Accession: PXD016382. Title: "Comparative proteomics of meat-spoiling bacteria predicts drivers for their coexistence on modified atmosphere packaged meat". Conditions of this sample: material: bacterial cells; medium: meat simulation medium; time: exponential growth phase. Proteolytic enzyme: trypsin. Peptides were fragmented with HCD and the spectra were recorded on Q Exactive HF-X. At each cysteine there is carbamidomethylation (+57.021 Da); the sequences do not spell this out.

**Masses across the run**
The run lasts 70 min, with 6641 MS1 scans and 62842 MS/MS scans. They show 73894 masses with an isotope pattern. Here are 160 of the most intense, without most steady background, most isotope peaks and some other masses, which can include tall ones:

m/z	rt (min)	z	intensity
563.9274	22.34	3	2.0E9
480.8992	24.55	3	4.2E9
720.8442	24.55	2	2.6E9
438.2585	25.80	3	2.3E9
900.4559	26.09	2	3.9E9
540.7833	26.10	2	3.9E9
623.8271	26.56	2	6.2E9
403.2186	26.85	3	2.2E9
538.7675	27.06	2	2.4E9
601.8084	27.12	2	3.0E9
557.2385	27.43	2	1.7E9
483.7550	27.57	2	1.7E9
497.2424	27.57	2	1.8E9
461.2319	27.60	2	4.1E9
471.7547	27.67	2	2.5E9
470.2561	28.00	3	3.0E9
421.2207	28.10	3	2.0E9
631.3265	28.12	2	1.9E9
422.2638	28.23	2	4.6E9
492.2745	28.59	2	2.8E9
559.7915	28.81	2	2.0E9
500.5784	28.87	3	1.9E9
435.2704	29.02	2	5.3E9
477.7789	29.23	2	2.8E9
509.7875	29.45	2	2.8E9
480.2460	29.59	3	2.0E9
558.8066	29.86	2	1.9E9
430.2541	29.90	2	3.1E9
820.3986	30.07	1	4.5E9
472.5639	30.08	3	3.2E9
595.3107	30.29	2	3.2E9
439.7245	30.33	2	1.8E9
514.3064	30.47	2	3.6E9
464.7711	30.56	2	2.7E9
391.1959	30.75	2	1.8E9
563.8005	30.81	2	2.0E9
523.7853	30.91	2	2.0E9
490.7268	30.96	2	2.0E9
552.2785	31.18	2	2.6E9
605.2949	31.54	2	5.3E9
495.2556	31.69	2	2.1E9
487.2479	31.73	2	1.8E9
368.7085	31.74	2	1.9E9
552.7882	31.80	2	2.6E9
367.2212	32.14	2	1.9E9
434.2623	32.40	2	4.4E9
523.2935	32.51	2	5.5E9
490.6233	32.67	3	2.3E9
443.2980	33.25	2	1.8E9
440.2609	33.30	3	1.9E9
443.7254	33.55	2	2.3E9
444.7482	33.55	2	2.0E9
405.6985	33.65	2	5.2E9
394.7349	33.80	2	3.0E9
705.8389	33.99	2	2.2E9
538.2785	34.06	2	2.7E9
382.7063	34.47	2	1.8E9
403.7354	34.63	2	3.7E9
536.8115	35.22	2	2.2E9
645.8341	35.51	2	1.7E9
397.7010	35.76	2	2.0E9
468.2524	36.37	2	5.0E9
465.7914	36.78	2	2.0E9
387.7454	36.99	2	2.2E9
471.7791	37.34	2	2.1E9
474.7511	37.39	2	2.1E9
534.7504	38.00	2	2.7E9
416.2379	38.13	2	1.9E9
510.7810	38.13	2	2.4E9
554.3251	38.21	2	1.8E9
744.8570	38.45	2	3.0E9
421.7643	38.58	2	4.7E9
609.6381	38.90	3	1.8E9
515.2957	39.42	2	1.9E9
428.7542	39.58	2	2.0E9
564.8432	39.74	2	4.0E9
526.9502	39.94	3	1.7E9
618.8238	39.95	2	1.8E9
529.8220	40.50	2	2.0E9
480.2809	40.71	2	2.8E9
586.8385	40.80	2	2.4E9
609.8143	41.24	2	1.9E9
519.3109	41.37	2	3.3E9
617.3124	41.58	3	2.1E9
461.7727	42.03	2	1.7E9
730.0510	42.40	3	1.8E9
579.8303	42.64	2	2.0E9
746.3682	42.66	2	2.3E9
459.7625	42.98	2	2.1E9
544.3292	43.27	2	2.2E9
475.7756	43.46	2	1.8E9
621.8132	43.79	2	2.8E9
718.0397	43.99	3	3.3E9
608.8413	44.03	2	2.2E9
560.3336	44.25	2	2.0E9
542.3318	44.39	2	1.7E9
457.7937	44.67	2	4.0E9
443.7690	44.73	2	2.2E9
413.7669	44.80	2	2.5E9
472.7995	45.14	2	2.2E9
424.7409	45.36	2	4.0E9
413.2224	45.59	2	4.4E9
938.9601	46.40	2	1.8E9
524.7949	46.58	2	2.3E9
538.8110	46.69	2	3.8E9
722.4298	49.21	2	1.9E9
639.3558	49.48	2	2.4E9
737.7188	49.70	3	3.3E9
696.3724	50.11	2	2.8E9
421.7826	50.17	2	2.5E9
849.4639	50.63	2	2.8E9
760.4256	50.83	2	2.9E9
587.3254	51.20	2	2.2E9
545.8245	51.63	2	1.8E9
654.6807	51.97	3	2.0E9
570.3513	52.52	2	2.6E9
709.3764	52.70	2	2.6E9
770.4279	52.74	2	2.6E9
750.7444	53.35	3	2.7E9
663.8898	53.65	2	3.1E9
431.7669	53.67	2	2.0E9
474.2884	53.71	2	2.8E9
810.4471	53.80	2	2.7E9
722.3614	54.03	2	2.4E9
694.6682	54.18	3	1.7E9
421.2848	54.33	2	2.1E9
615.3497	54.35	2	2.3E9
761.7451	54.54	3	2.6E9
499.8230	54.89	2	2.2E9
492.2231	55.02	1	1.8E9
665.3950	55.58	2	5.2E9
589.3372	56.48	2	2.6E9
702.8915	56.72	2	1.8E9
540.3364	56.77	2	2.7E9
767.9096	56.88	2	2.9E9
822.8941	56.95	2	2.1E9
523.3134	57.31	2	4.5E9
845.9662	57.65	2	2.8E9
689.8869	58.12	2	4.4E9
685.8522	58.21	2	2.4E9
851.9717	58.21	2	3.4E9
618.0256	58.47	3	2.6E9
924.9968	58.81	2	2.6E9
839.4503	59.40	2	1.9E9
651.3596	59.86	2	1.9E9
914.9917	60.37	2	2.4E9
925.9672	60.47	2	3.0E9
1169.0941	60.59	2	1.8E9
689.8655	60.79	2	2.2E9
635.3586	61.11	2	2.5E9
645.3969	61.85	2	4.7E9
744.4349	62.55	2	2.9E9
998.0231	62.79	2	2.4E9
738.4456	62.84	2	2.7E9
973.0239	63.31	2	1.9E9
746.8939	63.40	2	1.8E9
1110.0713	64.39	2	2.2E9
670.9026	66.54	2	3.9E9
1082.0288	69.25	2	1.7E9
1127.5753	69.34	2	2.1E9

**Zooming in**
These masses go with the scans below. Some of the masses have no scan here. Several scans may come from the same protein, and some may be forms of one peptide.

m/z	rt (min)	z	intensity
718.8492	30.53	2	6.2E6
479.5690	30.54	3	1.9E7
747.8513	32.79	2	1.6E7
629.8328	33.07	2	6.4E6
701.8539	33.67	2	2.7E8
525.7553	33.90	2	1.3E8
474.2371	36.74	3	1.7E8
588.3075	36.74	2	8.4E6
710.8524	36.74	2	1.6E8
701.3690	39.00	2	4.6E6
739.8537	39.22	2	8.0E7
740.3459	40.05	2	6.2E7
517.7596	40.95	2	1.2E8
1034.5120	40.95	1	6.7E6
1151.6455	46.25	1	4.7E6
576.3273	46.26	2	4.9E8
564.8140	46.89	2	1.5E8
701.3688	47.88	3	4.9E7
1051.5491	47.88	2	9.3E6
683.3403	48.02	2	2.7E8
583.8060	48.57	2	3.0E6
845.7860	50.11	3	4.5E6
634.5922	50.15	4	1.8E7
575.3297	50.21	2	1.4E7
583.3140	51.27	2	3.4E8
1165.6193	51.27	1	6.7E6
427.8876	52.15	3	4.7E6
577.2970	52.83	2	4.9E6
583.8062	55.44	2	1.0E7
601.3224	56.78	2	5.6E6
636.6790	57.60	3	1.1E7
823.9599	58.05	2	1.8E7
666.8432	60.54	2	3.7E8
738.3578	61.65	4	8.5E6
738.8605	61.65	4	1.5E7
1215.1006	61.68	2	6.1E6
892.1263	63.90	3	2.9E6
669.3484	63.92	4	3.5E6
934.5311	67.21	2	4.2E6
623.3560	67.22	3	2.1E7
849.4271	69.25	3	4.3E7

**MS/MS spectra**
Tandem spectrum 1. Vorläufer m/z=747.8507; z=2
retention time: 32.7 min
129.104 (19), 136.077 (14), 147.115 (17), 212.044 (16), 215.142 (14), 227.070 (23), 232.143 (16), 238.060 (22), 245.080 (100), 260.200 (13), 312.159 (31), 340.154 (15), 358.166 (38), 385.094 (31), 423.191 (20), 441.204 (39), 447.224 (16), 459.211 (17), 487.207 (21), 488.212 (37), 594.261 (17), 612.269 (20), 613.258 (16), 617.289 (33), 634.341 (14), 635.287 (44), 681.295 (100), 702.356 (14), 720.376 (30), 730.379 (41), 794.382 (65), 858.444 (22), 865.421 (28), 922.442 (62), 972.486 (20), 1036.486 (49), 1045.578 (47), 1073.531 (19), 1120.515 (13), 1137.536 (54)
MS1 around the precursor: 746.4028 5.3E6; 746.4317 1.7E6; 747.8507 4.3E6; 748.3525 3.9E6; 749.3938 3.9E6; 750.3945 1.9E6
Peptide matches:
1) EDITNGAISM(ox)NGEK - very high
Matched peaks: y1-H2O (129.104); y1 (147.115); int(IT) (215.142); b2-H2O (227.070); b2 (245.080); b3-H2O (340.154); b3 (358.166); b4-H2O (441.204); y4 (447.224); b4 (459.211); y5 (594.261); b6-H2O (612.269); b6-NH3 (613.258); y6 (681.295); y7-CH4SO (730.379); y7 (794.382); y9-CH4SO (858.444); y8 (865.421); y9 (922.442); y10-CH4SO (972.486); y10 (1036.486); y11-CH4SO (1073.531); y11-NH3 (1120.515); y11 (1137.536)

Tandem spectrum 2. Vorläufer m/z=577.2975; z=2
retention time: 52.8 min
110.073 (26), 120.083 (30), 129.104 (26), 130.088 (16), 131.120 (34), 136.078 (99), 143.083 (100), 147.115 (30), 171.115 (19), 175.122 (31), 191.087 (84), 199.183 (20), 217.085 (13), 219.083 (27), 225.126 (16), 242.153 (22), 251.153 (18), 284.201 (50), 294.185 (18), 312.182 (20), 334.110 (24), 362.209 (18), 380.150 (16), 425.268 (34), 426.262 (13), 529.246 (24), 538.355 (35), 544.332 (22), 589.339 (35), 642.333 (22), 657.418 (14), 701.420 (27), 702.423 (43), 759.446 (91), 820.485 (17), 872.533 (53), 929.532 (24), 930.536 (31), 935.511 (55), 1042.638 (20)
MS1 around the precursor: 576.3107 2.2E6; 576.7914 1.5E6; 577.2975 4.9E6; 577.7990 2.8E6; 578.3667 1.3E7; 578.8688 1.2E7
Peptide matches:
1) SMDYLHLFK - very high
Matched peaks: Imm-H (110.073); Imm-F (120.083); y1-H2O (129.104); y1-NH3 (130.088); Imm-Y (136.078); y1 (147.115); a2 (191.087); b2 (219.083); y2 (294.185); b3 (334.110); int(DYLH) (529.246); y4 (544.332); y5 (657.418); y6 (820.485); y7 (935.511)

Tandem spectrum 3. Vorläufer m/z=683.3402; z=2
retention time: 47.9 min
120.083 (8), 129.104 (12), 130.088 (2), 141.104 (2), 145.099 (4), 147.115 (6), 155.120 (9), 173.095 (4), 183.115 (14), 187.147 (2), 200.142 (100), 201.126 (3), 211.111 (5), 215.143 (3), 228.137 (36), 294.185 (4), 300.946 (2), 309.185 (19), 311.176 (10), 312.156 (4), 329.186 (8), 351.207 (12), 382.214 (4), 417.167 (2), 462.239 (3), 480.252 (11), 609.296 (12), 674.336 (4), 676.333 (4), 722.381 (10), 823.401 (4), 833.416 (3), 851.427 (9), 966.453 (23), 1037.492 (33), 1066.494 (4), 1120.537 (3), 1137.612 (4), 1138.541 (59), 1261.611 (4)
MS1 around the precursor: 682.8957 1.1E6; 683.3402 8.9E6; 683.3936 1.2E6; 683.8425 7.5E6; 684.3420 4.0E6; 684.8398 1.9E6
Peptide matches:
1) NLTADEIEEGFK - very high
Matched peaks: Imm-F (120.083); y1-H2O (129.104); y1-NH3 (130.088); int(TA-CO) (145.099); y1 (147.115); int(TA) (173.095); int(LT-CO) (187.147); a2 (200.142); b2-NH3 (211.111); int(LT) (215.143); b2 (228.137); y2 (294.185); b3-H2O (311.176); b3-NH3 (312.156); b3 (329.186); y3 (351.207); b4-H2O (382.214); int(TADE) (417.167); y4-H2O (462.239); y4 (480.252); y5 (609.296); parent-H2O^2 (674.336); y6 (722.381); y7-H2O (833.416); y7 (851.427); y8 (966.453); y9 (1037.492); y10-H2O (1120.537); y10 (1138.541)

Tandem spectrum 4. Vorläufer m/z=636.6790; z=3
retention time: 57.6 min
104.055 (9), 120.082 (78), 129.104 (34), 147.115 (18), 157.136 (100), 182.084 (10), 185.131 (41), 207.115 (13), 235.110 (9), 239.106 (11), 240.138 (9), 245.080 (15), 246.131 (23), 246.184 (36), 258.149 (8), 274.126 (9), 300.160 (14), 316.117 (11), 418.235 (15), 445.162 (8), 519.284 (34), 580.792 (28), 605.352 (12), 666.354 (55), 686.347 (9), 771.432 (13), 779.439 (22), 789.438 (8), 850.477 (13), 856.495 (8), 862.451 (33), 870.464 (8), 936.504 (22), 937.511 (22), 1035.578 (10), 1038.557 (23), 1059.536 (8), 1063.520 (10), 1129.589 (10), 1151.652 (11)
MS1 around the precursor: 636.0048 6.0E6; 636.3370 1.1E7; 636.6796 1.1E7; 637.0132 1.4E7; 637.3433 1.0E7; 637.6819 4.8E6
Peptide matches:
1) ALDEAEKITSALFTGDVK - very high
Matched peaks: Imm-F (120.082); y1-H2O (129.104); y1 (147.115); a2 (157.136); b2 (185.131); int(EK-H2O) (240.138); int(DE) (245.080); y2 (246.184); int(EK) (258.149); b3 (300.160); int(DEA) (316.117); y4 (418.235); int(DEAE) (445.162); y5 (519.284); y6 (666.354); y7 (779.439); y8 (850.477); y16^2 (862.451); b8 (870.464); y9 (937.511); y10 (1038.557); b11 (1129.589); y11 (1151.652)

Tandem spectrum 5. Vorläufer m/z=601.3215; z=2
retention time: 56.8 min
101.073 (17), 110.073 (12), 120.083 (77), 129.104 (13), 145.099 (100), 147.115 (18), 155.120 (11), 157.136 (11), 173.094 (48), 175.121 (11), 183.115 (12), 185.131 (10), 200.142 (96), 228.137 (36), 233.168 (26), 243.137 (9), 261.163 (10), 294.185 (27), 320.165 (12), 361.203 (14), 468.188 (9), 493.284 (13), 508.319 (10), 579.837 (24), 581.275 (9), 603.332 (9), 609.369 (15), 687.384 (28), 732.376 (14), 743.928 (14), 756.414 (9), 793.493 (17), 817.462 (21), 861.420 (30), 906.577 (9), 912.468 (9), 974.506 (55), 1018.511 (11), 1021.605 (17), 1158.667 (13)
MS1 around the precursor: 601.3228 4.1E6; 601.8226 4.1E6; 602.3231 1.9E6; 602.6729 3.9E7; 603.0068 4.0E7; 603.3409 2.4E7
Peptide matches:
1) NIIEELEWR - very high
Matched peaks: y1 (175.121); a2 (200.142); b2 (228.137); y2 (361.203); y4 (603.332); y5 (732.376); y6 (861.420); y7 (974.506)

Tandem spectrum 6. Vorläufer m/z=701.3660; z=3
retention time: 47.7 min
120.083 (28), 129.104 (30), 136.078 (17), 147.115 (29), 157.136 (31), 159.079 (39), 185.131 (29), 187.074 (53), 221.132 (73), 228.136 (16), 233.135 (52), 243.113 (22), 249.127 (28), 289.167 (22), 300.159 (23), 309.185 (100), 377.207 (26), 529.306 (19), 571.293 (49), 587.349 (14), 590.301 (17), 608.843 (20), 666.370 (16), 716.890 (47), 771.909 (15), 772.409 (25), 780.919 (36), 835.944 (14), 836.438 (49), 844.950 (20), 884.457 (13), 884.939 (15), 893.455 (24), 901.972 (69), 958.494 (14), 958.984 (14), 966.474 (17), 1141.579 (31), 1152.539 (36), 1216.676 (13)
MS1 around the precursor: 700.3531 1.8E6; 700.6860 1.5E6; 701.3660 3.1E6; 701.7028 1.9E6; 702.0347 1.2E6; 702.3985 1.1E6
Peptide matches:
1) DAINQQTDAEGLKELVTEK - high
Matched peaks: y1-H2O (129.104); y1 (147.115); int(AI-CO) (157.136); a2 (159.079); int(AI) (185.131); b2 (187.074); int(IN) (228.136); int(NQ) (243.113); b3 (300.159); y3 (377.207); y12^2 (666.370); y13^2 (716.890); y14-H2O^2 (771.909); y14-NH3^2 (772.409); y14^2 (780.919); y15-H2O^2 (835.944); y15-NH3^2 (836.438); y15^2 (844.950); y16-NH3^2 (893.455); y16^2 (901.972)

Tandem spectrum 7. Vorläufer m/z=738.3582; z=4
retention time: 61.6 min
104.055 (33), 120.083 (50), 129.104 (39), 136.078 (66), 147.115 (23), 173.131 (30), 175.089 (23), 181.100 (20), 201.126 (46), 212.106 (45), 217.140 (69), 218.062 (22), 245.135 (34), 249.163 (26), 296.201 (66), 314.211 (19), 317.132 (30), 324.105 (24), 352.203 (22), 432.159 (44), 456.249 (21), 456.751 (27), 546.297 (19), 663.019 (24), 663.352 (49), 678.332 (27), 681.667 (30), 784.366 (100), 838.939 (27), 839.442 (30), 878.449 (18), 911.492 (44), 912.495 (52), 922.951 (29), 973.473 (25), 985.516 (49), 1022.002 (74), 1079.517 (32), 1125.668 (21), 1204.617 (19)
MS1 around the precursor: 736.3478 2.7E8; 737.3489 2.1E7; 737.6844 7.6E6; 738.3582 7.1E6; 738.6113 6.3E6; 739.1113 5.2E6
Peptide matches:
1) ISLYCGVDPTGDSMHIGHLIPFMMMK - high
Matched peaks: Imm-M (104.055); Imm-F (120.083); y1-H2O (129.104); Imm-Y (136.078); y1 (147.115); a2 (173.131); b2 (201.126); int(CG) (218.062); b3-H2O (296.201); b3 (314.211); int(CGV) (317.132); int(YC) (324.105); int(CGVD) (432.159); y18^3 (681.667); y6 (784.366); y16^2 (922.951); y17^2 (973.473); y18^2 (1022.002); y19^2 (1079.517); y10 (1204.617)

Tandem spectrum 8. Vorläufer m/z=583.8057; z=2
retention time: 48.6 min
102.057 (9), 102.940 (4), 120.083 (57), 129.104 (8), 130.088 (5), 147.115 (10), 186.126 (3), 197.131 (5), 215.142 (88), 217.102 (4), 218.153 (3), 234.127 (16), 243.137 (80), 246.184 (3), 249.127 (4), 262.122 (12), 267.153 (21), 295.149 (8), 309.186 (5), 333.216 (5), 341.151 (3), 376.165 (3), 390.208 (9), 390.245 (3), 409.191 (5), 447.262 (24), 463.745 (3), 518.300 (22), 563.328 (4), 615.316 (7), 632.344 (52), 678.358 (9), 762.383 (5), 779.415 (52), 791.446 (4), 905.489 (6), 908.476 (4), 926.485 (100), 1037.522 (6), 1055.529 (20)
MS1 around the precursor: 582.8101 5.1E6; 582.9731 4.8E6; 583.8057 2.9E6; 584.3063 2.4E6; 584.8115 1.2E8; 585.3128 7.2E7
Peptide matches:
1) NFNIN(deam)TMLAK - high
Matched peaks: Imm-F (120.083); y1-H2O (129.104); y1-NH3 (130.088); y1 (147.115); y2 (218.153); a2 (234.127); b2 (262.122); b3 (376.165); y5 (563.328); y6 (678.358); y7 (791.446); y8 (905.489)

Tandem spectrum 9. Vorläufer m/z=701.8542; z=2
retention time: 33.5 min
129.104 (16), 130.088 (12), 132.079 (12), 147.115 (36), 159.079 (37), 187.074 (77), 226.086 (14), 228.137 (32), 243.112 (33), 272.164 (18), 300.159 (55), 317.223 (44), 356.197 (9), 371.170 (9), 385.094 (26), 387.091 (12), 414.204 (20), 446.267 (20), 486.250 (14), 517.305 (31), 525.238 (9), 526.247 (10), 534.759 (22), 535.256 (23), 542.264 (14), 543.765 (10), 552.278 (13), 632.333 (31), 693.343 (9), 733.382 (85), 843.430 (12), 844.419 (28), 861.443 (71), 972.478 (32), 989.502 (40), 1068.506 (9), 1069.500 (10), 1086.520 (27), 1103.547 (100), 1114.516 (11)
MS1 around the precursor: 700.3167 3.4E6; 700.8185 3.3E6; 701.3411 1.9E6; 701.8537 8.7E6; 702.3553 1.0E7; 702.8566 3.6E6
Against scan 6, this peptide measures about 699.38 Da lighter. Recurring here: that scan's b2, b3 and y1. Shifted by that mass, divided by the ion's charge: that scan's y16^2 to 552.278 (y10^2 here).
Peptide matches:
1) DAINQQTDAEGLK - very high
Matched peaks: y1-H2O (129.104); y1-NH3 (130.088); y1 (147.115); a2 (159.079); b2 (187.074); int(IN) (228.137); int(NQ) (243.112); a3 (272.164); b3 (300.159); y3 (317.223); int(INQ) (356.197); int(NQQ) (371.170); b4 (414.204); y4 (446.267); y9-H2O^2 (486.250); y5 (517.305); b5-NH3 (525.238); b5 (542.264); y10-NH3^2 (543.765); y10^2 (552.278); y6 (632.333); parent-NH3^2 (693.343); y7 (733.382); y8-H2O (843.430); y8-NH3 (844.419); y8 (861.443); y9-NH3 (972.478); y9 (989.502); y10-NH3 (1086.520); y10 (1103.547)

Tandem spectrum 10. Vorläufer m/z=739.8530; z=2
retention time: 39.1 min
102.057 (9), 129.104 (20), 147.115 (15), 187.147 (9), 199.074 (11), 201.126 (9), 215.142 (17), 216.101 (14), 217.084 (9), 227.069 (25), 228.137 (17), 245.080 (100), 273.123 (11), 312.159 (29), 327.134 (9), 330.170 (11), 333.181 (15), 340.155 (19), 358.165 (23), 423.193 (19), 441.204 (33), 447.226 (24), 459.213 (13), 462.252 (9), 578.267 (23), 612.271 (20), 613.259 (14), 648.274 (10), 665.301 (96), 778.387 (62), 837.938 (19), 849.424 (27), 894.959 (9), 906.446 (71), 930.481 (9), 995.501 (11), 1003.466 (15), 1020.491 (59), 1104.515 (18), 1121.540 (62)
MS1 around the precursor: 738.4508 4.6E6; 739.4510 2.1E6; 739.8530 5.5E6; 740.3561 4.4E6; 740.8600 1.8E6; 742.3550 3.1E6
Compared with scan 1, this peptide measures about 16.00 Da lighter. Recurring here: scan 1's b2, b3, b4, y1 and y4. Moved by the same mass: scan 1's y5 to 578.267, y6 to 665.301, y7 to 778.387, y8 to 849.424, y9 to 906.446.
Peptide matches:
1) EDITNGAISMNGEK - very high
Matched peaks: a1 (102.057); y1-H2O (129.104); y1 (147.115); int(IT-CO) (187.147); int(IS) (201.126); int(IT) (215.142); int(TN) (216.101); a2 (217.084); b2-H2O (227.069); b2 (245.080); int(TNG) (273.123); a3 (330.170); y3 (333.181); b3-H2O (340.155); b3 (358.165); b4-H2O (441.204); y4 (447.226); b4 (459.213); y5 (578.267); b6-H2O (612.271); b6-NH3 (613.259); y6-NH3 (648.274); y6 (665.301); y7 (778.387); y8 (849.424); y9 (906.446); y10-NH3 (1003.466); y10 (1020.491); y11-NH3 (1104.515); y11 (1121.540)

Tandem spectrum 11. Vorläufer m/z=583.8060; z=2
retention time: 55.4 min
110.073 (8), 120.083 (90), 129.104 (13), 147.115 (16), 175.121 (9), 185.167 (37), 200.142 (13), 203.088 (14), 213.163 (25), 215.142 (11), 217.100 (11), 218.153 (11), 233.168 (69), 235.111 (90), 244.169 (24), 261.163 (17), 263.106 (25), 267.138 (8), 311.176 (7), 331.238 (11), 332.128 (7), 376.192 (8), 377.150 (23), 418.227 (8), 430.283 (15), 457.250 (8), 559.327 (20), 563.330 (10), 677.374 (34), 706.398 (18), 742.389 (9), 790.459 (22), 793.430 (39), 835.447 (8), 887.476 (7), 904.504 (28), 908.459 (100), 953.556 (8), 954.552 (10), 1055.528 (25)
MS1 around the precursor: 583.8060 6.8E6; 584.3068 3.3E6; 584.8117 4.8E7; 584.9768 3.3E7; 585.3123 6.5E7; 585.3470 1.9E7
The same precursor as scan 8, but 7 min later. A modification may sit on another residue here, which would move the fragments between the two sites. Shared peaks include that scan's y1, y2 and y5.
Peptide matches:
1) N(deam)FNINTMLAK - very high
Matched peaks: Imm-F (120.083); y1-H2O (129.104); y1 (147.115); y2-H2O (200.142); y2 (218.153); a2 (235.111); b2 (263.106); y3 (331.238); b3 (377.150); y5 (563.330); y6 (677.374); y7 (790.459); y8-NH3 (887.476); y8 (904.504)

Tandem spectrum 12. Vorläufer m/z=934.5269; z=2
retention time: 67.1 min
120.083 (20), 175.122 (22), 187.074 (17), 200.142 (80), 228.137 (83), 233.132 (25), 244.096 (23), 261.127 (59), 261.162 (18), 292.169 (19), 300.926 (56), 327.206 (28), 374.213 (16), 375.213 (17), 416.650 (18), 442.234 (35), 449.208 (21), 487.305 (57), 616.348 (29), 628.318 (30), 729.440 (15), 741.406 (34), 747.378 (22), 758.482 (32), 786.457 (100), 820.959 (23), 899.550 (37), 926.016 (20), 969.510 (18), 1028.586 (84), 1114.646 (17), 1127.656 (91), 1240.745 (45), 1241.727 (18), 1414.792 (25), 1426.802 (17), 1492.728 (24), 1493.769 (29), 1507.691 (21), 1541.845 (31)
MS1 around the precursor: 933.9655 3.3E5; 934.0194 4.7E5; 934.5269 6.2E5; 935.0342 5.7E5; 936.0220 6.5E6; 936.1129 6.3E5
Peptide matches:
1) NIVDWLVELGIEPSKR - very high
Matched peaks: y1 (175.122); a2 (200.142); b2 (228.137); b3 (327.206); b4 (442.234); y4 (487.305); y5 (616.348); b5 (628.318); y6 (729.440); b6 (741.406); y7 (786.457); y14^2 (820.959); y8 (899.550); parent-NH3^2 (926.016); b8 (969.510); y9 (1028.586); y10 (1127.656); y11 (1240.745); y13 (1541.845)

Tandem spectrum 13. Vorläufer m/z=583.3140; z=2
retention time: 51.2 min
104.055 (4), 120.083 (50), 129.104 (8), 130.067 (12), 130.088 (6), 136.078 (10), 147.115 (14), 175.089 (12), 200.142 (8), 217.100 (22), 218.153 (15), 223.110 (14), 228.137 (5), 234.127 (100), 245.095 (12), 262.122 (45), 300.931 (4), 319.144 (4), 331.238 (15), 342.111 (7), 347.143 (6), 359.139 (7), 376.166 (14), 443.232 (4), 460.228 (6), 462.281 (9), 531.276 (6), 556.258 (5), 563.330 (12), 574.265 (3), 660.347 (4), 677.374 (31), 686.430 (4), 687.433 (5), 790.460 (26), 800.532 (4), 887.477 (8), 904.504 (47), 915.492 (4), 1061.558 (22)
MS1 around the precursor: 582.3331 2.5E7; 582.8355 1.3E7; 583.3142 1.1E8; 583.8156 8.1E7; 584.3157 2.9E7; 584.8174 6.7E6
Relative to scan 8, the neutral mass is about 0.98 Da lighter. Shared peaks include that scan's b2, b3, y1, y2 and y5. Shifted by that mass: that scan's y6 to 677.374, y7 to 790.460, y8 to 904.504.
Peptide matches:
1) NFNINTMLAK - very high
Matched peaks: Imm-M (104.055); Imm-F (120.083); y1-H2O (129.104); y1-NH3 (130.088); y1 (147.115); y2-H2O (200.142); y2 (218.153); int(NI) (228.137); a2 (234.127); b2-NH3 (245.095); b2 (262.122); y3 (331.238); int(NTM) (347.143); b3-NH3 (359.139); b3 (376.166); int(NINT) (443.232); int(INTM) (460.228); y4 (462.281); y5 (563.330); y6-NH3 (660.347); y6 (677.374); y7 (790.460); y8-NH3 (887.477); y8 (904.504)

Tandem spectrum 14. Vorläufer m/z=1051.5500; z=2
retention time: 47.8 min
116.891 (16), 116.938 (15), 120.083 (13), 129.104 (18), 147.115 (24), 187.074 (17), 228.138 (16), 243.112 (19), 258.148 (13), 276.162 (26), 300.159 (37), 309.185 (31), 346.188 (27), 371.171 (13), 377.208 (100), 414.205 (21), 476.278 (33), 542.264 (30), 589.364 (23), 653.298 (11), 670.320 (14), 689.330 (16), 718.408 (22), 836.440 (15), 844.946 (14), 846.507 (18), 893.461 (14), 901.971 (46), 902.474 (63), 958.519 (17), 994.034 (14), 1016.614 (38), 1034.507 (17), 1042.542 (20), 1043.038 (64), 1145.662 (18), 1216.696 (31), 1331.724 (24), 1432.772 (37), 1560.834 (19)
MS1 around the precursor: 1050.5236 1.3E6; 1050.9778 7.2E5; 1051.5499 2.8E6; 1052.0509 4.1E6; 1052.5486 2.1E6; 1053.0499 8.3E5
Same neutral mass as scan 6, in a different charge state and at about the same time. Shared peaks include that scan's b2, b3, y1, y3, y15^2 and y16^2.
Peptide matches:
1) DAINQQTDAEGLKELVTEK - very high
Matched peaks: y1-H2O (129.104); y1 (147.115); b2 (187.074); int(IN) (228.138); int(NQ) (243.112); y2-H2O (258.148); y2 (276.162); b3 (300.159); int(NQQ) (371.171); y3 (377.208); b4 (414.205); y4 (476.278); b5 (542.264); y5 (589.364); b6-NH3 (653.298); b6 (670.320); y6 (718.408); y15-NH3^2 (836.440); y15^2 (844.946); y7 (846.507); y16-NH3^2 (893.461); y16^2 (901.971); y16^2 iso1 (902.474); y17^2 (958.519); y18^2 (994.034); y9 (1016.614); parent-H2O^2 (1042.542); parent-NH3^2 (1043.038); y10 (1145.662); y11 (1216.696); y12 (1331.724); y13 (1432.772); y14 (1560.834)

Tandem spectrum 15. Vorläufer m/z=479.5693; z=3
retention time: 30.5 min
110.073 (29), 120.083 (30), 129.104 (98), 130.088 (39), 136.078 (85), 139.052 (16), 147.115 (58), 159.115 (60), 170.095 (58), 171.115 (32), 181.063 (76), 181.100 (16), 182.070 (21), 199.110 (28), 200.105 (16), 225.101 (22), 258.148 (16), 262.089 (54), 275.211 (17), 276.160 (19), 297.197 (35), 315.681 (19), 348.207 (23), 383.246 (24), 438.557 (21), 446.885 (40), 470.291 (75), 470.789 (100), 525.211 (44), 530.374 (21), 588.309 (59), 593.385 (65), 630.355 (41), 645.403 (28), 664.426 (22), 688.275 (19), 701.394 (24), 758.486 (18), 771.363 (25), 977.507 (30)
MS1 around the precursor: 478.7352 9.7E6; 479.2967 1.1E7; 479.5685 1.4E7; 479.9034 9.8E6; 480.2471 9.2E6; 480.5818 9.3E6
Peptide matches:
1) NM(ox)PTFEAPKEEK - very high
Matched peaks: Imm-F (120.083); y1-H2O (129.104); y1-NH3 (130.088); y1 (147.115); y2-H2O (258.148); b2 (262.089); y2 (276.160); int(APK) (297.197); y5^2 (315.681); y10^2 (588.309); y5 (630.355); y6 (701.394); y8 (977.507)

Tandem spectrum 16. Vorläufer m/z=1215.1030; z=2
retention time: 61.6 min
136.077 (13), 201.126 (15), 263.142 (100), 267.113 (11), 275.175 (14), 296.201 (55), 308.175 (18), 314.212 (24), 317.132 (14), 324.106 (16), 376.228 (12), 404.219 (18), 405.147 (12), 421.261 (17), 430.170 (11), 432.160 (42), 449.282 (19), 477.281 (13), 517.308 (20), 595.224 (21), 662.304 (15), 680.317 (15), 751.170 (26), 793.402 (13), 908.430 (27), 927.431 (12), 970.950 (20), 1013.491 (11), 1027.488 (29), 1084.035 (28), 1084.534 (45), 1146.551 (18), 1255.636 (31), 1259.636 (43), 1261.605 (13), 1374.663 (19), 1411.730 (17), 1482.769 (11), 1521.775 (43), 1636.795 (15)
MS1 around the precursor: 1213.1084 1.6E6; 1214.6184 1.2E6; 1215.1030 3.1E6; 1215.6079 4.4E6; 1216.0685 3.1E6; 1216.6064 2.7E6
Peptide matches:
1) ISLYCGVDPTGDSMHIGHLIPF - high
Matched peaks: Imm-Y (136.077); b2 (201.126); y2 (263.142); b3-H2O (296.201); int(HIG) (308.175); b3 (314.212); int(CGV) (317.132); int(YC) (324.106); y3 (376.228); int(IGHL) (421.261); int(CGVD) (432.160); a4 (449.282); b4 (477.281); b7 (793.402); b8 (908.430); b18^2 (970.950); b19^2 (1027.488); b20^2 (1084.035); b20^2 iso1 (1084.534); y14 (1521.775); y15 (1636.795)

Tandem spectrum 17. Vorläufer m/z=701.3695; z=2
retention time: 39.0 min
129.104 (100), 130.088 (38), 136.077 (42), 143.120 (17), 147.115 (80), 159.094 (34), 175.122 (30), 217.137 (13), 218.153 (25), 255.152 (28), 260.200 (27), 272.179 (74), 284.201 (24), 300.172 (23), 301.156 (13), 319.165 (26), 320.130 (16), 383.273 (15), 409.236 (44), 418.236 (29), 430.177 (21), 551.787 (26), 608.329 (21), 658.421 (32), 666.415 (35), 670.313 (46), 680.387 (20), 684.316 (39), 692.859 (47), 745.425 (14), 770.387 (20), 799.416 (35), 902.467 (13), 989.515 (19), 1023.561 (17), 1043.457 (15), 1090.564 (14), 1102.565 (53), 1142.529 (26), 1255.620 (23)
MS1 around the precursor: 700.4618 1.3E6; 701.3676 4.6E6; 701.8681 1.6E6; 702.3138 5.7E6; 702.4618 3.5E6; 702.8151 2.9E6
Peptide matches:
1) WLNQDDRDVIK - very high
Matched peaks: y1-H2O (129.104); y1-NH3 (130.088); y1 (147.115); Imm-W (159.094); y2 (260.200); a2 (272.179); b2 (300.172); y9^2 (551.787); y10^2 (608.329); parent-NH3^2 (692.859); y6 (745.425); b8 (1043.457); y9 (1102.565); b9 (1142.529); b10 (1255.620)

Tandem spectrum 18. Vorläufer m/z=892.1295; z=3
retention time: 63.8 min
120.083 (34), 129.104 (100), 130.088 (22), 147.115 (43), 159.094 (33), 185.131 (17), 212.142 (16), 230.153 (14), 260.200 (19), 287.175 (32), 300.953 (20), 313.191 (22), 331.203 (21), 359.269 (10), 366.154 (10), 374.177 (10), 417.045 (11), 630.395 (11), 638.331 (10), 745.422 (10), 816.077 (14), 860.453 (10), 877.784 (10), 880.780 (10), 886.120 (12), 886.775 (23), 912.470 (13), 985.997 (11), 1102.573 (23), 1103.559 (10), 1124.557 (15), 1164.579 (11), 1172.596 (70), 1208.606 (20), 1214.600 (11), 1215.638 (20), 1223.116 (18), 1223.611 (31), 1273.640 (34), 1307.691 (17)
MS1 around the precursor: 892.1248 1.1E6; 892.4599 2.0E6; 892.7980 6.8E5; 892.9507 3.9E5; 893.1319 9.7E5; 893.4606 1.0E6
Compared with scan 17, this peptide measures about 1272.64 Da heavier. Shared peaks include that scan's y1, y2, y6 and y9.
Peptide matches:
1) KTTPFEFFQFWLNQDDRDVIK - very high
Matched peaks: Imm-F (120.083); y1-H2O (129.104); y1-NH3 (130.088); y1 (147.115); Imm-W (159.094); b2-H2O (212.142); b2 (230.153); y2 (260.200); b3-H2O (313.191); b3 (331.203); y3 (359.269); int(PFE) (374.177); y5 (630.395); y6 (745.422); y7 (860.453); parent-H2O^3 (886.120); y14^2 (912.470); y15^2 (985.997); y9 (1102.573); y18^2 (1172.596); y19-NH3^2 (1214.600); y10 (1215.638); y19^2 (1223.116); y19^2 iso1 (1223.611); b10 (1273.640)

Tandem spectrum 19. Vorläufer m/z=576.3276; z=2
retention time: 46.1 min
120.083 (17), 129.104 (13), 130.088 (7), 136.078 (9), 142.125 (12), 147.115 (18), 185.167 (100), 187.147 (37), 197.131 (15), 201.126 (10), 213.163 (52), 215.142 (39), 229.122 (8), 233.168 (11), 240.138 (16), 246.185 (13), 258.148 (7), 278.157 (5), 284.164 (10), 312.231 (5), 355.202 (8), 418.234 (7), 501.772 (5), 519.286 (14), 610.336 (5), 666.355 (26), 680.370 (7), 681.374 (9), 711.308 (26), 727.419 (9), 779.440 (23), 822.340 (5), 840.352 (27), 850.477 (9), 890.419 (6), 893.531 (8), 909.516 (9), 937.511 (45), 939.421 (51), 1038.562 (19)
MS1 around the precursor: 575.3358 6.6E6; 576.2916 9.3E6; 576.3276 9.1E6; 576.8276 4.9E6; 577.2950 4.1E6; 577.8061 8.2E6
Compared with scan 4, this peptide measures about 756.37 Da lighter. The peaks in common include scan 4's y2, y4, y5, y6, y7, y8, y9 and y10.
Peptide matches:
1) ITSALFTGDVK - very high
Matched peaks: Imm-F (120.083); y1-H2O (129.104); y1-NH3 (130.088); y1 (147.115); a2 (187.147); b2-H2O (197.131); b2 (215.142); y2 (246.185); b3-H2O (284.164); b4-H2O (355.202); y4 (418.234); y5 (519.286); y6 (666.355); y7 (779.440); y8 (850.477); y9 (937.511); y10 (1038.562)
Probable co-eluting peptide: VIVEGMNMMK, charge 2, m/z 576.29; its peaks: b2 (213.163); y2 (278.157); b3 (312.231); y6 (711.308); y7 (840.352); y8 (939.421)

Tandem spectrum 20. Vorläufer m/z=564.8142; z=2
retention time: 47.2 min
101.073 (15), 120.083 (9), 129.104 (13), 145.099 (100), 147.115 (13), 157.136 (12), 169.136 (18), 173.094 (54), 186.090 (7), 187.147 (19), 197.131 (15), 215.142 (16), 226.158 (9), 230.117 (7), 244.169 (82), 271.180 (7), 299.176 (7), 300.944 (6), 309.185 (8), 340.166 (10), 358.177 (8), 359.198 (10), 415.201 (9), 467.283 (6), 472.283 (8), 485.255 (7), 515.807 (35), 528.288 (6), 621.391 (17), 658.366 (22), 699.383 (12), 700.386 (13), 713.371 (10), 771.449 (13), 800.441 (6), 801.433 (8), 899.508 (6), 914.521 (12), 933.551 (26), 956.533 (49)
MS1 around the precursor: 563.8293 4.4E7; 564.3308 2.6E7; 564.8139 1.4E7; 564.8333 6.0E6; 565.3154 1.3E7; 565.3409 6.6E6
Peptide matches:
1) TAGGAIWLDPK - very high
Matched peaks: y1-H2O (129.104); a2 (145.099); y1 (147.115); b2 (173.094); int(AGG) (186.090); y2-H2O (226.158); b3 (230.117); y2 (244.169); int(GGAI) (299.176); b5-H2O (340.166); b5 (358.177); y3 (359.198); int(WLD) (415.201); y4 (472.283); int(IWLD) (528.288); y5 (658.366); y6 (771.449); y8 (899.508); y9 (956.533)

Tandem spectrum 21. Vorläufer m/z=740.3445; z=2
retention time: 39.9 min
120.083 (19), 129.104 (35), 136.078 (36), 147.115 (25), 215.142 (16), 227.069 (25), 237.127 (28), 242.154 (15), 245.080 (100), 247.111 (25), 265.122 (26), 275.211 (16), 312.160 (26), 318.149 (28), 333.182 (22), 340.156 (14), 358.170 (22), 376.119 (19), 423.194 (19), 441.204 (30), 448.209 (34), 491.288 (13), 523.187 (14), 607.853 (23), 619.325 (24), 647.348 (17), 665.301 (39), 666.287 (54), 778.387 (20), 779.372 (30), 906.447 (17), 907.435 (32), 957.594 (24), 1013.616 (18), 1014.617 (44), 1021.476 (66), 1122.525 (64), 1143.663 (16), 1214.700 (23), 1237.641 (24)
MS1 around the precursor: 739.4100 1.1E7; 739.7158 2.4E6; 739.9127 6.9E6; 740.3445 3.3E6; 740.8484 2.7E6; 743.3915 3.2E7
Relative to scan 10, the neutral mass is about 0.98 Da heavier. The peaks in common include that scan's b2, b3, y1 and y3. Moved by the same mass: that scan's y4 to 448.209, y6 to 666.287, y7 to 779.372, y9 to 907.435, y10 to 1021.476.
Peptide matches:
1) EDITNGAISMN(deam)GEK - high
Matched peaks: y1-H2O (129.104); y1 (147.115); int(IT) (215.142); b2-H2O (227.069); int(GAI) (242.154); b2 (245.080); y3 (333.182); b3-H2O (340.156); b3 (358.170); b4-H2O (441.204); y4 (448.209); y6 (666.287); y7 (779.372); y9 (907.435); y10 (1021.476); y11 (1122.525)

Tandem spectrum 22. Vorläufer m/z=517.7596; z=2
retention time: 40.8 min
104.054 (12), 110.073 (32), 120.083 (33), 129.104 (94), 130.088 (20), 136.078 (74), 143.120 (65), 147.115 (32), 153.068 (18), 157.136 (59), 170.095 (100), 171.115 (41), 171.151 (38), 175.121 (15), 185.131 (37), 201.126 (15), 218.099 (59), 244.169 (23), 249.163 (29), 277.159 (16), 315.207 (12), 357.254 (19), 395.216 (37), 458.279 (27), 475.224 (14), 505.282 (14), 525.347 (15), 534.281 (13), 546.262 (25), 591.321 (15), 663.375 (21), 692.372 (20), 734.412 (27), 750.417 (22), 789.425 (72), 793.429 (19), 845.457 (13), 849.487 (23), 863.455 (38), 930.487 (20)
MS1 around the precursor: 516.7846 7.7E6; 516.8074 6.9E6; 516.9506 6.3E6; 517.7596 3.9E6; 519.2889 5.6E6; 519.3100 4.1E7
Peptide matches:
1) NMPTFEAPK - very high
Matched peaks: Imm-M (104.054); Imm-F (120.083); y1-H2O (129.104); y1-NH3 (130.088); y1 (147.115); a2 (218.099); y2 (244.169); y3 (315.207); y7^2 (395.216); int(PTFE) (475.224); int(PTFEA) (546.262); y5 (591.321); y6 (692.372); y7 (789.425)

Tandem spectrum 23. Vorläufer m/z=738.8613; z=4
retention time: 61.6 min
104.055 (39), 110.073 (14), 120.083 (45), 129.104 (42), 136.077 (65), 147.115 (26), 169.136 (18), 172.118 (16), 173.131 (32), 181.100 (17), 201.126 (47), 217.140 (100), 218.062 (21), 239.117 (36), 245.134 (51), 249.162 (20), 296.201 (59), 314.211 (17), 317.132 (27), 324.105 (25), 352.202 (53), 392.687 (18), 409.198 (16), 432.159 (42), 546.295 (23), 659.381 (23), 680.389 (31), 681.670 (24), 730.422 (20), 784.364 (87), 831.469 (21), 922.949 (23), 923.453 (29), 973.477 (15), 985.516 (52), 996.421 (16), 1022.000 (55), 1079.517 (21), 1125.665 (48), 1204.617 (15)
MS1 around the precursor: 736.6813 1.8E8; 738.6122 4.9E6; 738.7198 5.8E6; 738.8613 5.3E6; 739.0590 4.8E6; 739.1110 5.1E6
Peptide matches:
1) ISLYCGVDPTGDSMHIGHLIPFMMMK via the M+2 peak - high
Matched peaks: Imm-M (104.055); Imm-H (110.073); Imm-F (120.083); y1-H2O (129.104); Imm-Y (136.077); y1 (147.115); a2 (173.131); b2 (201.126); int(CG) (218.062); b3-H2O (296.201); b3 (314.211); int(CGV) (317.132); int(YC) (324.105); y6^2 (392.687); y3 (409.198); int(CGVD) (432.159); y18^3 (681.670); y6 (784.364); y16^2 (922.949); y16^2 iso1 (923.453); y17^2 (973.477); y18^2 (1022.000); y19^2 (1079.517); y10 (1204.617)

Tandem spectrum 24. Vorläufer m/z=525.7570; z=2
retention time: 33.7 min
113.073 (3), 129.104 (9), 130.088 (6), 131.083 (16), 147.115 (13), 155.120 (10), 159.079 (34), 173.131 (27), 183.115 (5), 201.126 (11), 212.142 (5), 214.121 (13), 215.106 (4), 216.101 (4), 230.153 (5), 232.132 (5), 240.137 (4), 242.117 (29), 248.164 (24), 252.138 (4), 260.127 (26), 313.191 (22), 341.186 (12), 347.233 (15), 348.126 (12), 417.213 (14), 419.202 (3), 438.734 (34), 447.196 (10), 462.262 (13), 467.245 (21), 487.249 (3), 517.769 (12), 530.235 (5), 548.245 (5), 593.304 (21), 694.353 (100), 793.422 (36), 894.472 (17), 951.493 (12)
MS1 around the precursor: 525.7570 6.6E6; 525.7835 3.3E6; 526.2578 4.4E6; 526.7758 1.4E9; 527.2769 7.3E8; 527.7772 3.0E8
Peptide matches:
1) NM(ox)PTFEAPK - low
Matched peaks: y1-NH3 (130.088); y1 (147.115)

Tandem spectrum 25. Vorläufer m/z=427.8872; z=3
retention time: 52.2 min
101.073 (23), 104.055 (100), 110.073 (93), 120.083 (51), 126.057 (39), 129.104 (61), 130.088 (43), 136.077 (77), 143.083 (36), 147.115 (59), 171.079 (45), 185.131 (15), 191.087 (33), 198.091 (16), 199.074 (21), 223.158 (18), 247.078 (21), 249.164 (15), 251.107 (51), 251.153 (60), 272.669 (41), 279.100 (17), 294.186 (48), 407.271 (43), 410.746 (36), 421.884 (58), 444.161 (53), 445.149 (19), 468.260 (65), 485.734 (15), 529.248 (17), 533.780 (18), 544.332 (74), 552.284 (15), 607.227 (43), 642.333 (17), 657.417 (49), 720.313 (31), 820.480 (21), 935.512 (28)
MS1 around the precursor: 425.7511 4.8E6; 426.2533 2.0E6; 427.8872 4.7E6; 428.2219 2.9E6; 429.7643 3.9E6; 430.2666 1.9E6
Relative to scan 2, this peptide measures about 128.06 Da heavier. Recurring here: scan 2's y1, y2, y4, y5, y6 and y7.
Peptide matches:
1) QSMDYLHLFK - very high
Matched peaks: a1 (101.073); Imm-M (104.055); Imm-H (110.073); Imm-F (120.083); y1-H2O (129.104); y1-NH3 (130.088); Imm-Y (136.077); y1 (147.115); b2-H2O (198.091); b2-NH3 (199.074); int(LH-CO) (223.158); int(MD) (247.078); int(DY-CO) (251.107); int(LH) (251.153); y4^2 (272.669); int(DY) (279.100); y2 (294.186); y3 (407.271); y6^2 (410.746); parent-H2O^3 (421.884); b4-H2O (444.161); b4-NH3 (445.149); y7^2 (468.260); b8-H2O^2 (485.734); int(DYLH) (529.248); y8^2 (533.780); y4 (544.332); b5-H2O (607.227); y5 (657.417); b6-H2O (720.313); y6 (820.480); y7 (935.512)

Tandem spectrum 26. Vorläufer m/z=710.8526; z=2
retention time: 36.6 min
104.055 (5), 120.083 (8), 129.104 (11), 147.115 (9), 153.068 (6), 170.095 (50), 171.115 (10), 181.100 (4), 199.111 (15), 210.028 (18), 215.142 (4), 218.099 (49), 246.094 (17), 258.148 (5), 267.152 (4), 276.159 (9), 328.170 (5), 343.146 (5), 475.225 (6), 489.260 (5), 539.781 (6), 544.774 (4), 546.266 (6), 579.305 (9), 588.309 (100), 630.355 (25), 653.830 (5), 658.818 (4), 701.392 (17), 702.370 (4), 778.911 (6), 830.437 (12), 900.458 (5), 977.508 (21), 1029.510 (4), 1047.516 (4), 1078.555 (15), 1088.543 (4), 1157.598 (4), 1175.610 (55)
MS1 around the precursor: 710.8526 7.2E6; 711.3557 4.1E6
Compared with scan 15, this peptide measures about 16.00 Da lighter. Shared peaks include scan 15's y1, y2, y5, y6, y8 and y10^2. Moved by the same mass: that scan's b2 to 246.094.
Peptide matches:
1) NMPTFEAPKEEK - very high
Matched peaks: Imm-M (104.055); Imm-F (120.083); y1-H2O (129.104); y1 (147.115); int(PT-CO) (171.115); int(PT-H2O) (181.100); int(PT) (199.111); a2 (218.099); b2 (246.094); y2-H2O (258.148); y2 (276.159); b3 (343.146); int(PTFE) (475.225); y8^2 (489.260); y9^2 (539.781); int(PTFEA) (546.266); y10-H2O^2 (579.305); y10^2 (588.309); y5 (630.355); y11^2 (653.830); y6 (701.392); y7 (830.437); y8 (977.508); y9 (1078.555); y10-H2O (1157.598); y10 (1175.610)

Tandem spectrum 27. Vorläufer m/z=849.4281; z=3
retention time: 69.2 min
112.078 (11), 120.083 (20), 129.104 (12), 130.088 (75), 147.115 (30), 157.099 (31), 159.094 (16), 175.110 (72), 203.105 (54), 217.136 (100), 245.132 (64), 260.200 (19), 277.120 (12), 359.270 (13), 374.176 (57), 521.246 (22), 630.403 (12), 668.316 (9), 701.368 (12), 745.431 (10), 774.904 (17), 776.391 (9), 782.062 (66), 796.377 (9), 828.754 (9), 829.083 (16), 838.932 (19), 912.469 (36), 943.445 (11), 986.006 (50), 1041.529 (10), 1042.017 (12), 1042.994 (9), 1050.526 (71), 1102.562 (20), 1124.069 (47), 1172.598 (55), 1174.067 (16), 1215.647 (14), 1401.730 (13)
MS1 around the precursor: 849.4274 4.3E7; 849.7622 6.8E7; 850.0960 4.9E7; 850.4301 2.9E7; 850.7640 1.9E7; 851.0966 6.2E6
Compared with scan 18, the neutral mass is about 128.10 Da lighter. Recurring here: scan 18's y3, y5, y6, y9, y10, y14^2, y15^2 and y18^2. Shifted by that mass: that scan's b3 to 203.105 (b2 here).
Peptide matches:
1) TTPFEFFQFWLNQDDRDVIK - very high
Matched peaks: Imm-F (120.083); y1-H2O (129.104); y1-NH3 (130.088); y1 (147.115); Imm-W (159.094); a2 (175.110); b2 (203.105); int(PF-CO) (217.136); int(PF) (245.132); y2 (260.200); int(FE) (277.120); y3 (359.270); int(PFE) (374.176); int(PFEF) (521.246); y5 (630.403); int(PFEFF) (668.316); y11^2 (701.368); y6 (745.431); y12^2 (774.904); y18^3 (782.062); int(PFEFFQ) (796.377); y13^2 (838.932); y14^2 (912.469); y15^2 (986.006); y16-H2O^2 (1041.529); y16-NH3^2 (1042.017); y16^2 (1050.526); y9 (1102.562); y17^2 (1124.069); y18^2 (1172.598); y10 (1215.647); y11 (1401.730)

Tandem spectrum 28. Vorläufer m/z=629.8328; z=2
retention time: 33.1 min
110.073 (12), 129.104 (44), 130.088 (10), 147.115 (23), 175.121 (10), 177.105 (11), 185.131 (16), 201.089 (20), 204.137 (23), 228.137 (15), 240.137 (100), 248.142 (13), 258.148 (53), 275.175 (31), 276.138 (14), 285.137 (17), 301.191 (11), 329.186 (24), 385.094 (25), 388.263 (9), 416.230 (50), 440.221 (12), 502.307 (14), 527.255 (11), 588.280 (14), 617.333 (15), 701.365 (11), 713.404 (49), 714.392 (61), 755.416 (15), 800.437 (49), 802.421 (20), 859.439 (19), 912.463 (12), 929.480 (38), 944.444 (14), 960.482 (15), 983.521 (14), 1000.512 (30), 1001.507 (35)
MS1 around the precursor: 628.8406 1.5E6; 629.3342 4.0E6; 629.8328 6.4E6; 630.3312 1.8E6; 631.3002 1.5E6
Peptide matches:
1) IGGATGTIGDPSGR - very high
Matched peaks: y1 (175.121); b3 (228.137); y4 (416.230); y6 (588.280); y7 (701.365); y8 (802.421); y9 (859.439); y10 (960.482)

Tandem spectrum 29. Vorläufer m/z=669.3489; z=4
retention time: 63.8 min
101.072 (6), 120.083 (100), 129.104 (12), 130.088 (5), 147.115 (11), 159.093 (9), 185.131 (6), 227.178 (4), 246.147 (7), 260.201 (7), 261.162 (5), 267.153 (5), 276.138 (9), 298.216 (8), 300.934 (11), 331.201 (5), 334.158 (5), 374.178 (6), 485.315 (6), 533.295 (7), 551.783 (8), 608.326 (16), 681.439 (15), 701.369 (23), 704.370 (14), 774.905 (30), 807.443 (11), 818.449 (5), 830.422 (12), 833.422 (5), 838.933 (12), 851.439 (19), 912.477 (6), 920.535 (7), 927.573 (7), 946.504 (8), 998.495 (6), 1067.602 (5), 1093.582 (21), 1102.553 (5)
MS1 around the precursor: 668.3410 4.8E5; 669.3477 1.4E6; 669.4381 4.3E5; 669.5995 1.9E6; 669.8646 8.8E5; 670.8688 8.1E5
The same neutral mass as scan 18, in a different charge state and at about the same time. Recurring here: that scan's b3, y1, y2, y9 and y14^2.
Peptide matches:
1) KTTPFEFFQFWLNQDDRDVIK - very high
Matched peaks: Imm-Q (101.072); Imm-F (120.083); y1-H2O (129.104); y1-NH3 (130.088); y1 (147.115); Imm-W (159.093); y2 (260.201); int(FQ) (276.138); b3 (331.201); int(FW) (334.158); int(PFE) (374.178); y9^2 (551.783); y10^2 (608.326); y11^2 (701.369); b6 (704.370); y12^2 (774.905); y13-NH3^2 (830.422); b7-H2O (833.422); y13^2 (838.933); b7 (851.439); y14^2 (912.477); y9 (1102.553)

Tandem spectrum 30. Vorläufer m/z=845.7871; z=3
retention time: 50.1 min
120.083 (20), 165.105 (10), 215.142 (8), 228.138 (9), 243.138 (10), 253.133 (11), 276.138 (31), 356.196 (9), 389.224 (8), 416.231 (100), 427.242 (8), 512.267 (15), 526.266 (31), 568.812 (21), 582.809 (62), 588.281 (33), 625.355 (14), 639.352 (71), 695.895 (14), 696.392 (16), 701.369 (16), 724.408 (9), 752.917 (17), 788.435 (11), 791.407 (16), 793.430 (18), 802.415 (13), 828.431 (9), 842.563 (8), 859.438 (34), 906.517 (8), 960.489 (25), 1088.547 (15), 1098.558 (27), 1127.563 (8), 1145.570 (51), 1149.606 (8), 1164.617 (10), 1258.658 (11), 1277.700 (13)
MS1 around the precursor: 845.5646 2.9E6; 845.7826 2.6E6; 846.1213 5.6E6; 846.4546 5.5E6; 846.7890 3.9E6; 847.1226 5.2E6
Relative to scan 28, the neutral mass is about 1276.69 Da heavier. Recurring here: scan 28's y4, y6, y7, y8, y9 and y10.
Peptide matches:
1) FQLAGHHPYILIGGATGTIGDPSGR - very high
Matched peaks: Imm-F (120.083); int(TI) (215.142); int(IGG) (228.138); b2 (276.138); b3 (389.224); y4 (416.231); b9^2 (526.266); b10^2 (582.809); y6 (588.281); b11^2 (639.352); b12^2 (695.895); b12^2 iso1 (696.392); y7 (701.369); b13^2 (724.408); b14^2 (752.917); b15^2 (788.435); b7 (791.407); y8 (802.415); y9 (859.438); y10 (960.489); y12 (1088.547); y13-H2O (1127.563); y13 (1145.570); b10 (1164.617); y14 (1258.658); b11 (1277.700)

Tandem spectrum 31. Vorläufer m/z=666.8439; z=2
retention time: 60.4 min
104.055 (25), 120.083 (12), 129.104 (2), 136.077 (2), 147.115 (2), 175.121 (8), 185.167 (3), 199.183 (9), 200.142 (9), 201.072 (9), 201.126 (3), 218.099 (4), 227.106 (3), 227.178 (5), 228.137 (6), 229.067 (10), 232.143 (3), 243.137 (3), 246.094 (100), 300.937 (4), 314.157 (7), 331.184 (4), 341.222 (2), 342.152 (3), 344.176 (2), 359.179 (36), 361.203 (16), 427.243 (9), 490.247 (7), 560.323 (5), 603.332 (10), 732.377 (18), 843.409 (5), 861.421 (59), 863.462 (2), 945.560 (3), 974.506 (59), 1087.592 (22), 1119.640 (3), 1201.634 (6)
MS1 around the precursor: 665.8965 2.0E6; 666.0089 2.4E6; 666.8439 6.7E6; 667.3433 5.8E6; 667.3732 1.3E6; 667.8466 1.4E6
Relative to scan 5, the neutral mass is about 131.04 Da heavier. Recurring here: that scan's y1, y2, y4, y5, y6 and y7. Shifted by that mass: that scan's b2 to 359.179 (b3 here).
Peptide matches:
1) MNIIEELEWR - very high
Matched peaks: Imm-M (104.055); y1 (175.121); int(II-CO) (199.183); int(NI-CO) (200.142); a2 (218.099); int(II) (227.178); int(NI) (228.137); b2-NH3 (229.067); int(IE) (243.137); b2 (246.094); a3 (331.184); int(NII) (341.222); b3-NH3 (342.152); y2-NH3 (344.176); b3 (359.179); y2 (361.203); y3 (490.247); y4 (603.332); y5 (732.377); y6-H2O (843.409); y6 (861.421); y7 (974.506); y8 (1087.592); y9 (1201.634)

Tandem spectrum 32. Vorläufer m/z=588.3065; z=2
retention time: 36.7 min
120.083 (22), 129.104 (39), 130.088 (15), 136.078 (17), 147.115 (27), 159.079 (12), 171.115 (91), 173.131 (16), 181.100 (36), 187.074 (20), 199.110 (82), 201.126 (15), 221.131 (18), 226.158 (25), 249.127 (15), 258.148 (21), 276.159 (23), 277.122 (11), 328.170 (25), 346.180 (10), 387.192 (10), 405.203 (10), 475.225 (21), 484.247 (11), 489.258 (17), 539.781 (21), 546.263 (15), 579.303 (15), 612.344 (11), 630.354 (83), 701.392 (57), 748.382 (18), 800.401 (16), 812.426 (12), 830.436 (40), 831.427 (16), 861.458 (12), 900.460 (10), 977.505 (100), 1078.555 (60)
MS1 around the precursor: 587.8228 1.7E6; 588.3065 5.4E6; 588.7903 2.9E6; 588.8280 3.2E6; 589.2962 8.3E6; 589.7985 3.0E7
Compared with scan 26, the neutral mass is about 245.09 Da lighter. The two peak together, so the shorter may have broken off the longer in the ion source. Recurring here: scan 26's y2, y5, y6, y7, y8, y8^2, y9 and y9^2.
Peptide matches:
1) PTFEAPKEEK - very high
Matched peaks: Imm-F (120.083); y1-H2O (129.104); y1-NH3 (130.088); y1 (147.115); a2 (171.115); b2-H2O (181.100); b2 (199.110); int(TF-CO) (221.131); int(PK) (226.158); int(TF) (249.127); y2-H2O (258.148); y2 (276.159); int(FE) (277.122); b3-H2O (328.170); b3 (346.180); y3-H2O (387.192); y3 (405.203); b4 (475.225); int(PKEE) (484.247); y8^2 (489.258); y9^2 (539.781); b5 (546.263); parent-H2O^2 (579.303); y5-H2O (612.344); y5 (630.354); y6 (701.392); y7-H2O (812.426); y7 (830.436); b8 (900.460); y8 (977.505); y9 (1078.555)

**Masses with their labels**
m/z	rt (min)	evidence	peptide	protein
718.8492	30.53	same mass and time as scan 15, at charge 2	NM(ox)PTFEAPKEEK	tyrS
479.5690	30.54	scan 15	NM(ox)PTFEAPKEEK	tyrS
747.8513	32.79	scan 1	EDITNGAISM(ox)NGEK	tyrS
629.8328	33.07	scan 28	IGGATGTIGDPSGR	tyrS
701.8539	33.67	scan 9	DAINQQTDAEGLK	tyrS
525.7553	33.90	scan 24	NM(ox)PTFEAPK (uncertain)	tyrS, if the peptide is right
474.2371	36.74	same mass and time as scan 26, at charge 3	NMPTFEAPKEEK	tyrS
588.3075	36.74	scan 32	PTFEAPKEEK	tyrS
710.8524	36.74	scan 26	NMPTFEAPKEEK	tyrS
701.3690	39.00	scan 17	WLNQDDRDVIK	tyrS
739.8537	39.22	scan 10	EDITNGAISMNGEK	tyrS
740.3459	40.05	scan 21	EDITNGAISMN(deam)GEK	tyrS
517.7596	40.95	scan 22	NMPTFEAPK	tyrS
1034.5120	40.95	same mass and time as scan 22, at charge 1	NMPTFEAPK	tyrS
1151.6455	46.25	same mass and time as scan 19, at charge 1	ITSALFTGDVK	tyrS
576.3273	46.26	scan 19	ITSALFTGDVK	tyrS
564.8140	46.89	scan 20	TAGGAIWLDPK	tyrS
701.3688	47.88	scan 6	DAINQQTDAEGLKELVTEK	tyrS
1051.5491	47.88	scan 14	DAINQQTDAEGLKELVTEK	tyrS
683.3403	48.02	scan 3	NLTADEIEEGFK	tyrS
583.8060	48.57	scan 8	NFNIN(deam)TMLAK	tyrS
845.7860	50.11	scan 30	FQLAGHHPYILIGGATGTIGDPSGR	tyrS
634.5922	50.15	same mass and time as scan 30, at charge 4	FQLAGHHPYILIGGATGTIGDPSGR	tyrS
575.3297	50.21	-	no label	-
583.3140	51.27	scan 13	NFNINTMLAK	tyrS
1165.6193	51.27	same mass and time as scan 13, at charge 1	NFNINTMLAK	tyrS
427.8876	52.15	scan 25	QSMDYLHLFK	tyrS
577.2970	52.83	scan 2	SMDYLHLFK	tyrS
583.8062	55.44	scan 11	N(deam)FNINTMLAK	tyrS
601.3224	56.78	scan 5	NIIEELEWR	tyrS
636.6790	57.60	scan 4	ALDEAEKITSALFTGDVK	tyrS
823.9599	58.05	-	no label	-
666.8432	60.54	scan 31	MNIIEELEWR	tyrS
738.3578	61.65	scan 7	ISLYCGVDPTGDSMHIGHLIPFMMMK	tyrS
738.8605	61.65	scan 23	ISLYCGVDPTGDSMHIGHLIPFMMMK via the M+2 peak	tyrS
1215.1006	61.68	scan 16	ISLYCGVDPTGDSMHIGHLIPF	tyrS
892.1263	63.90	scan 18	KTTPFEFFQFWLNQDDRDVIK	tyrS
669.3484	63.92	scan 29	KTTPFEFFQFWLNQDDRDVIK	tyrS
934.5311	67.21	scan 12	NIVDWLVELGIEPSKR	tyrS
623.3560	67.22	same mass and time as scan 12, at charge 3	NIVDWLVELGIEPSKR	tyrS
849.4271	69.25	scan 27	TTPFEFFQFWLNQDDRDVIK	tyrS

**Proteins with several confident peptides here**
- Scans 1, 2, 3, 4, 5, 6, 7, 8, 9, 10, 11, 12, 13, 14, 15, 16, 17, 18, 19, 20, 21, 22, 23, 25, 26, 27, 28, 29, 30, 31 and 32: 23 peptides of Tyrosine--tRNA ligase (tyrS, A0AAW9JQI6). These scans cover residues 1-29, 31-56, 58-82, 141-150, 172-181, 234-265, 311-368 and 372-385 of its 419 residues. Scan 24 may belong here too.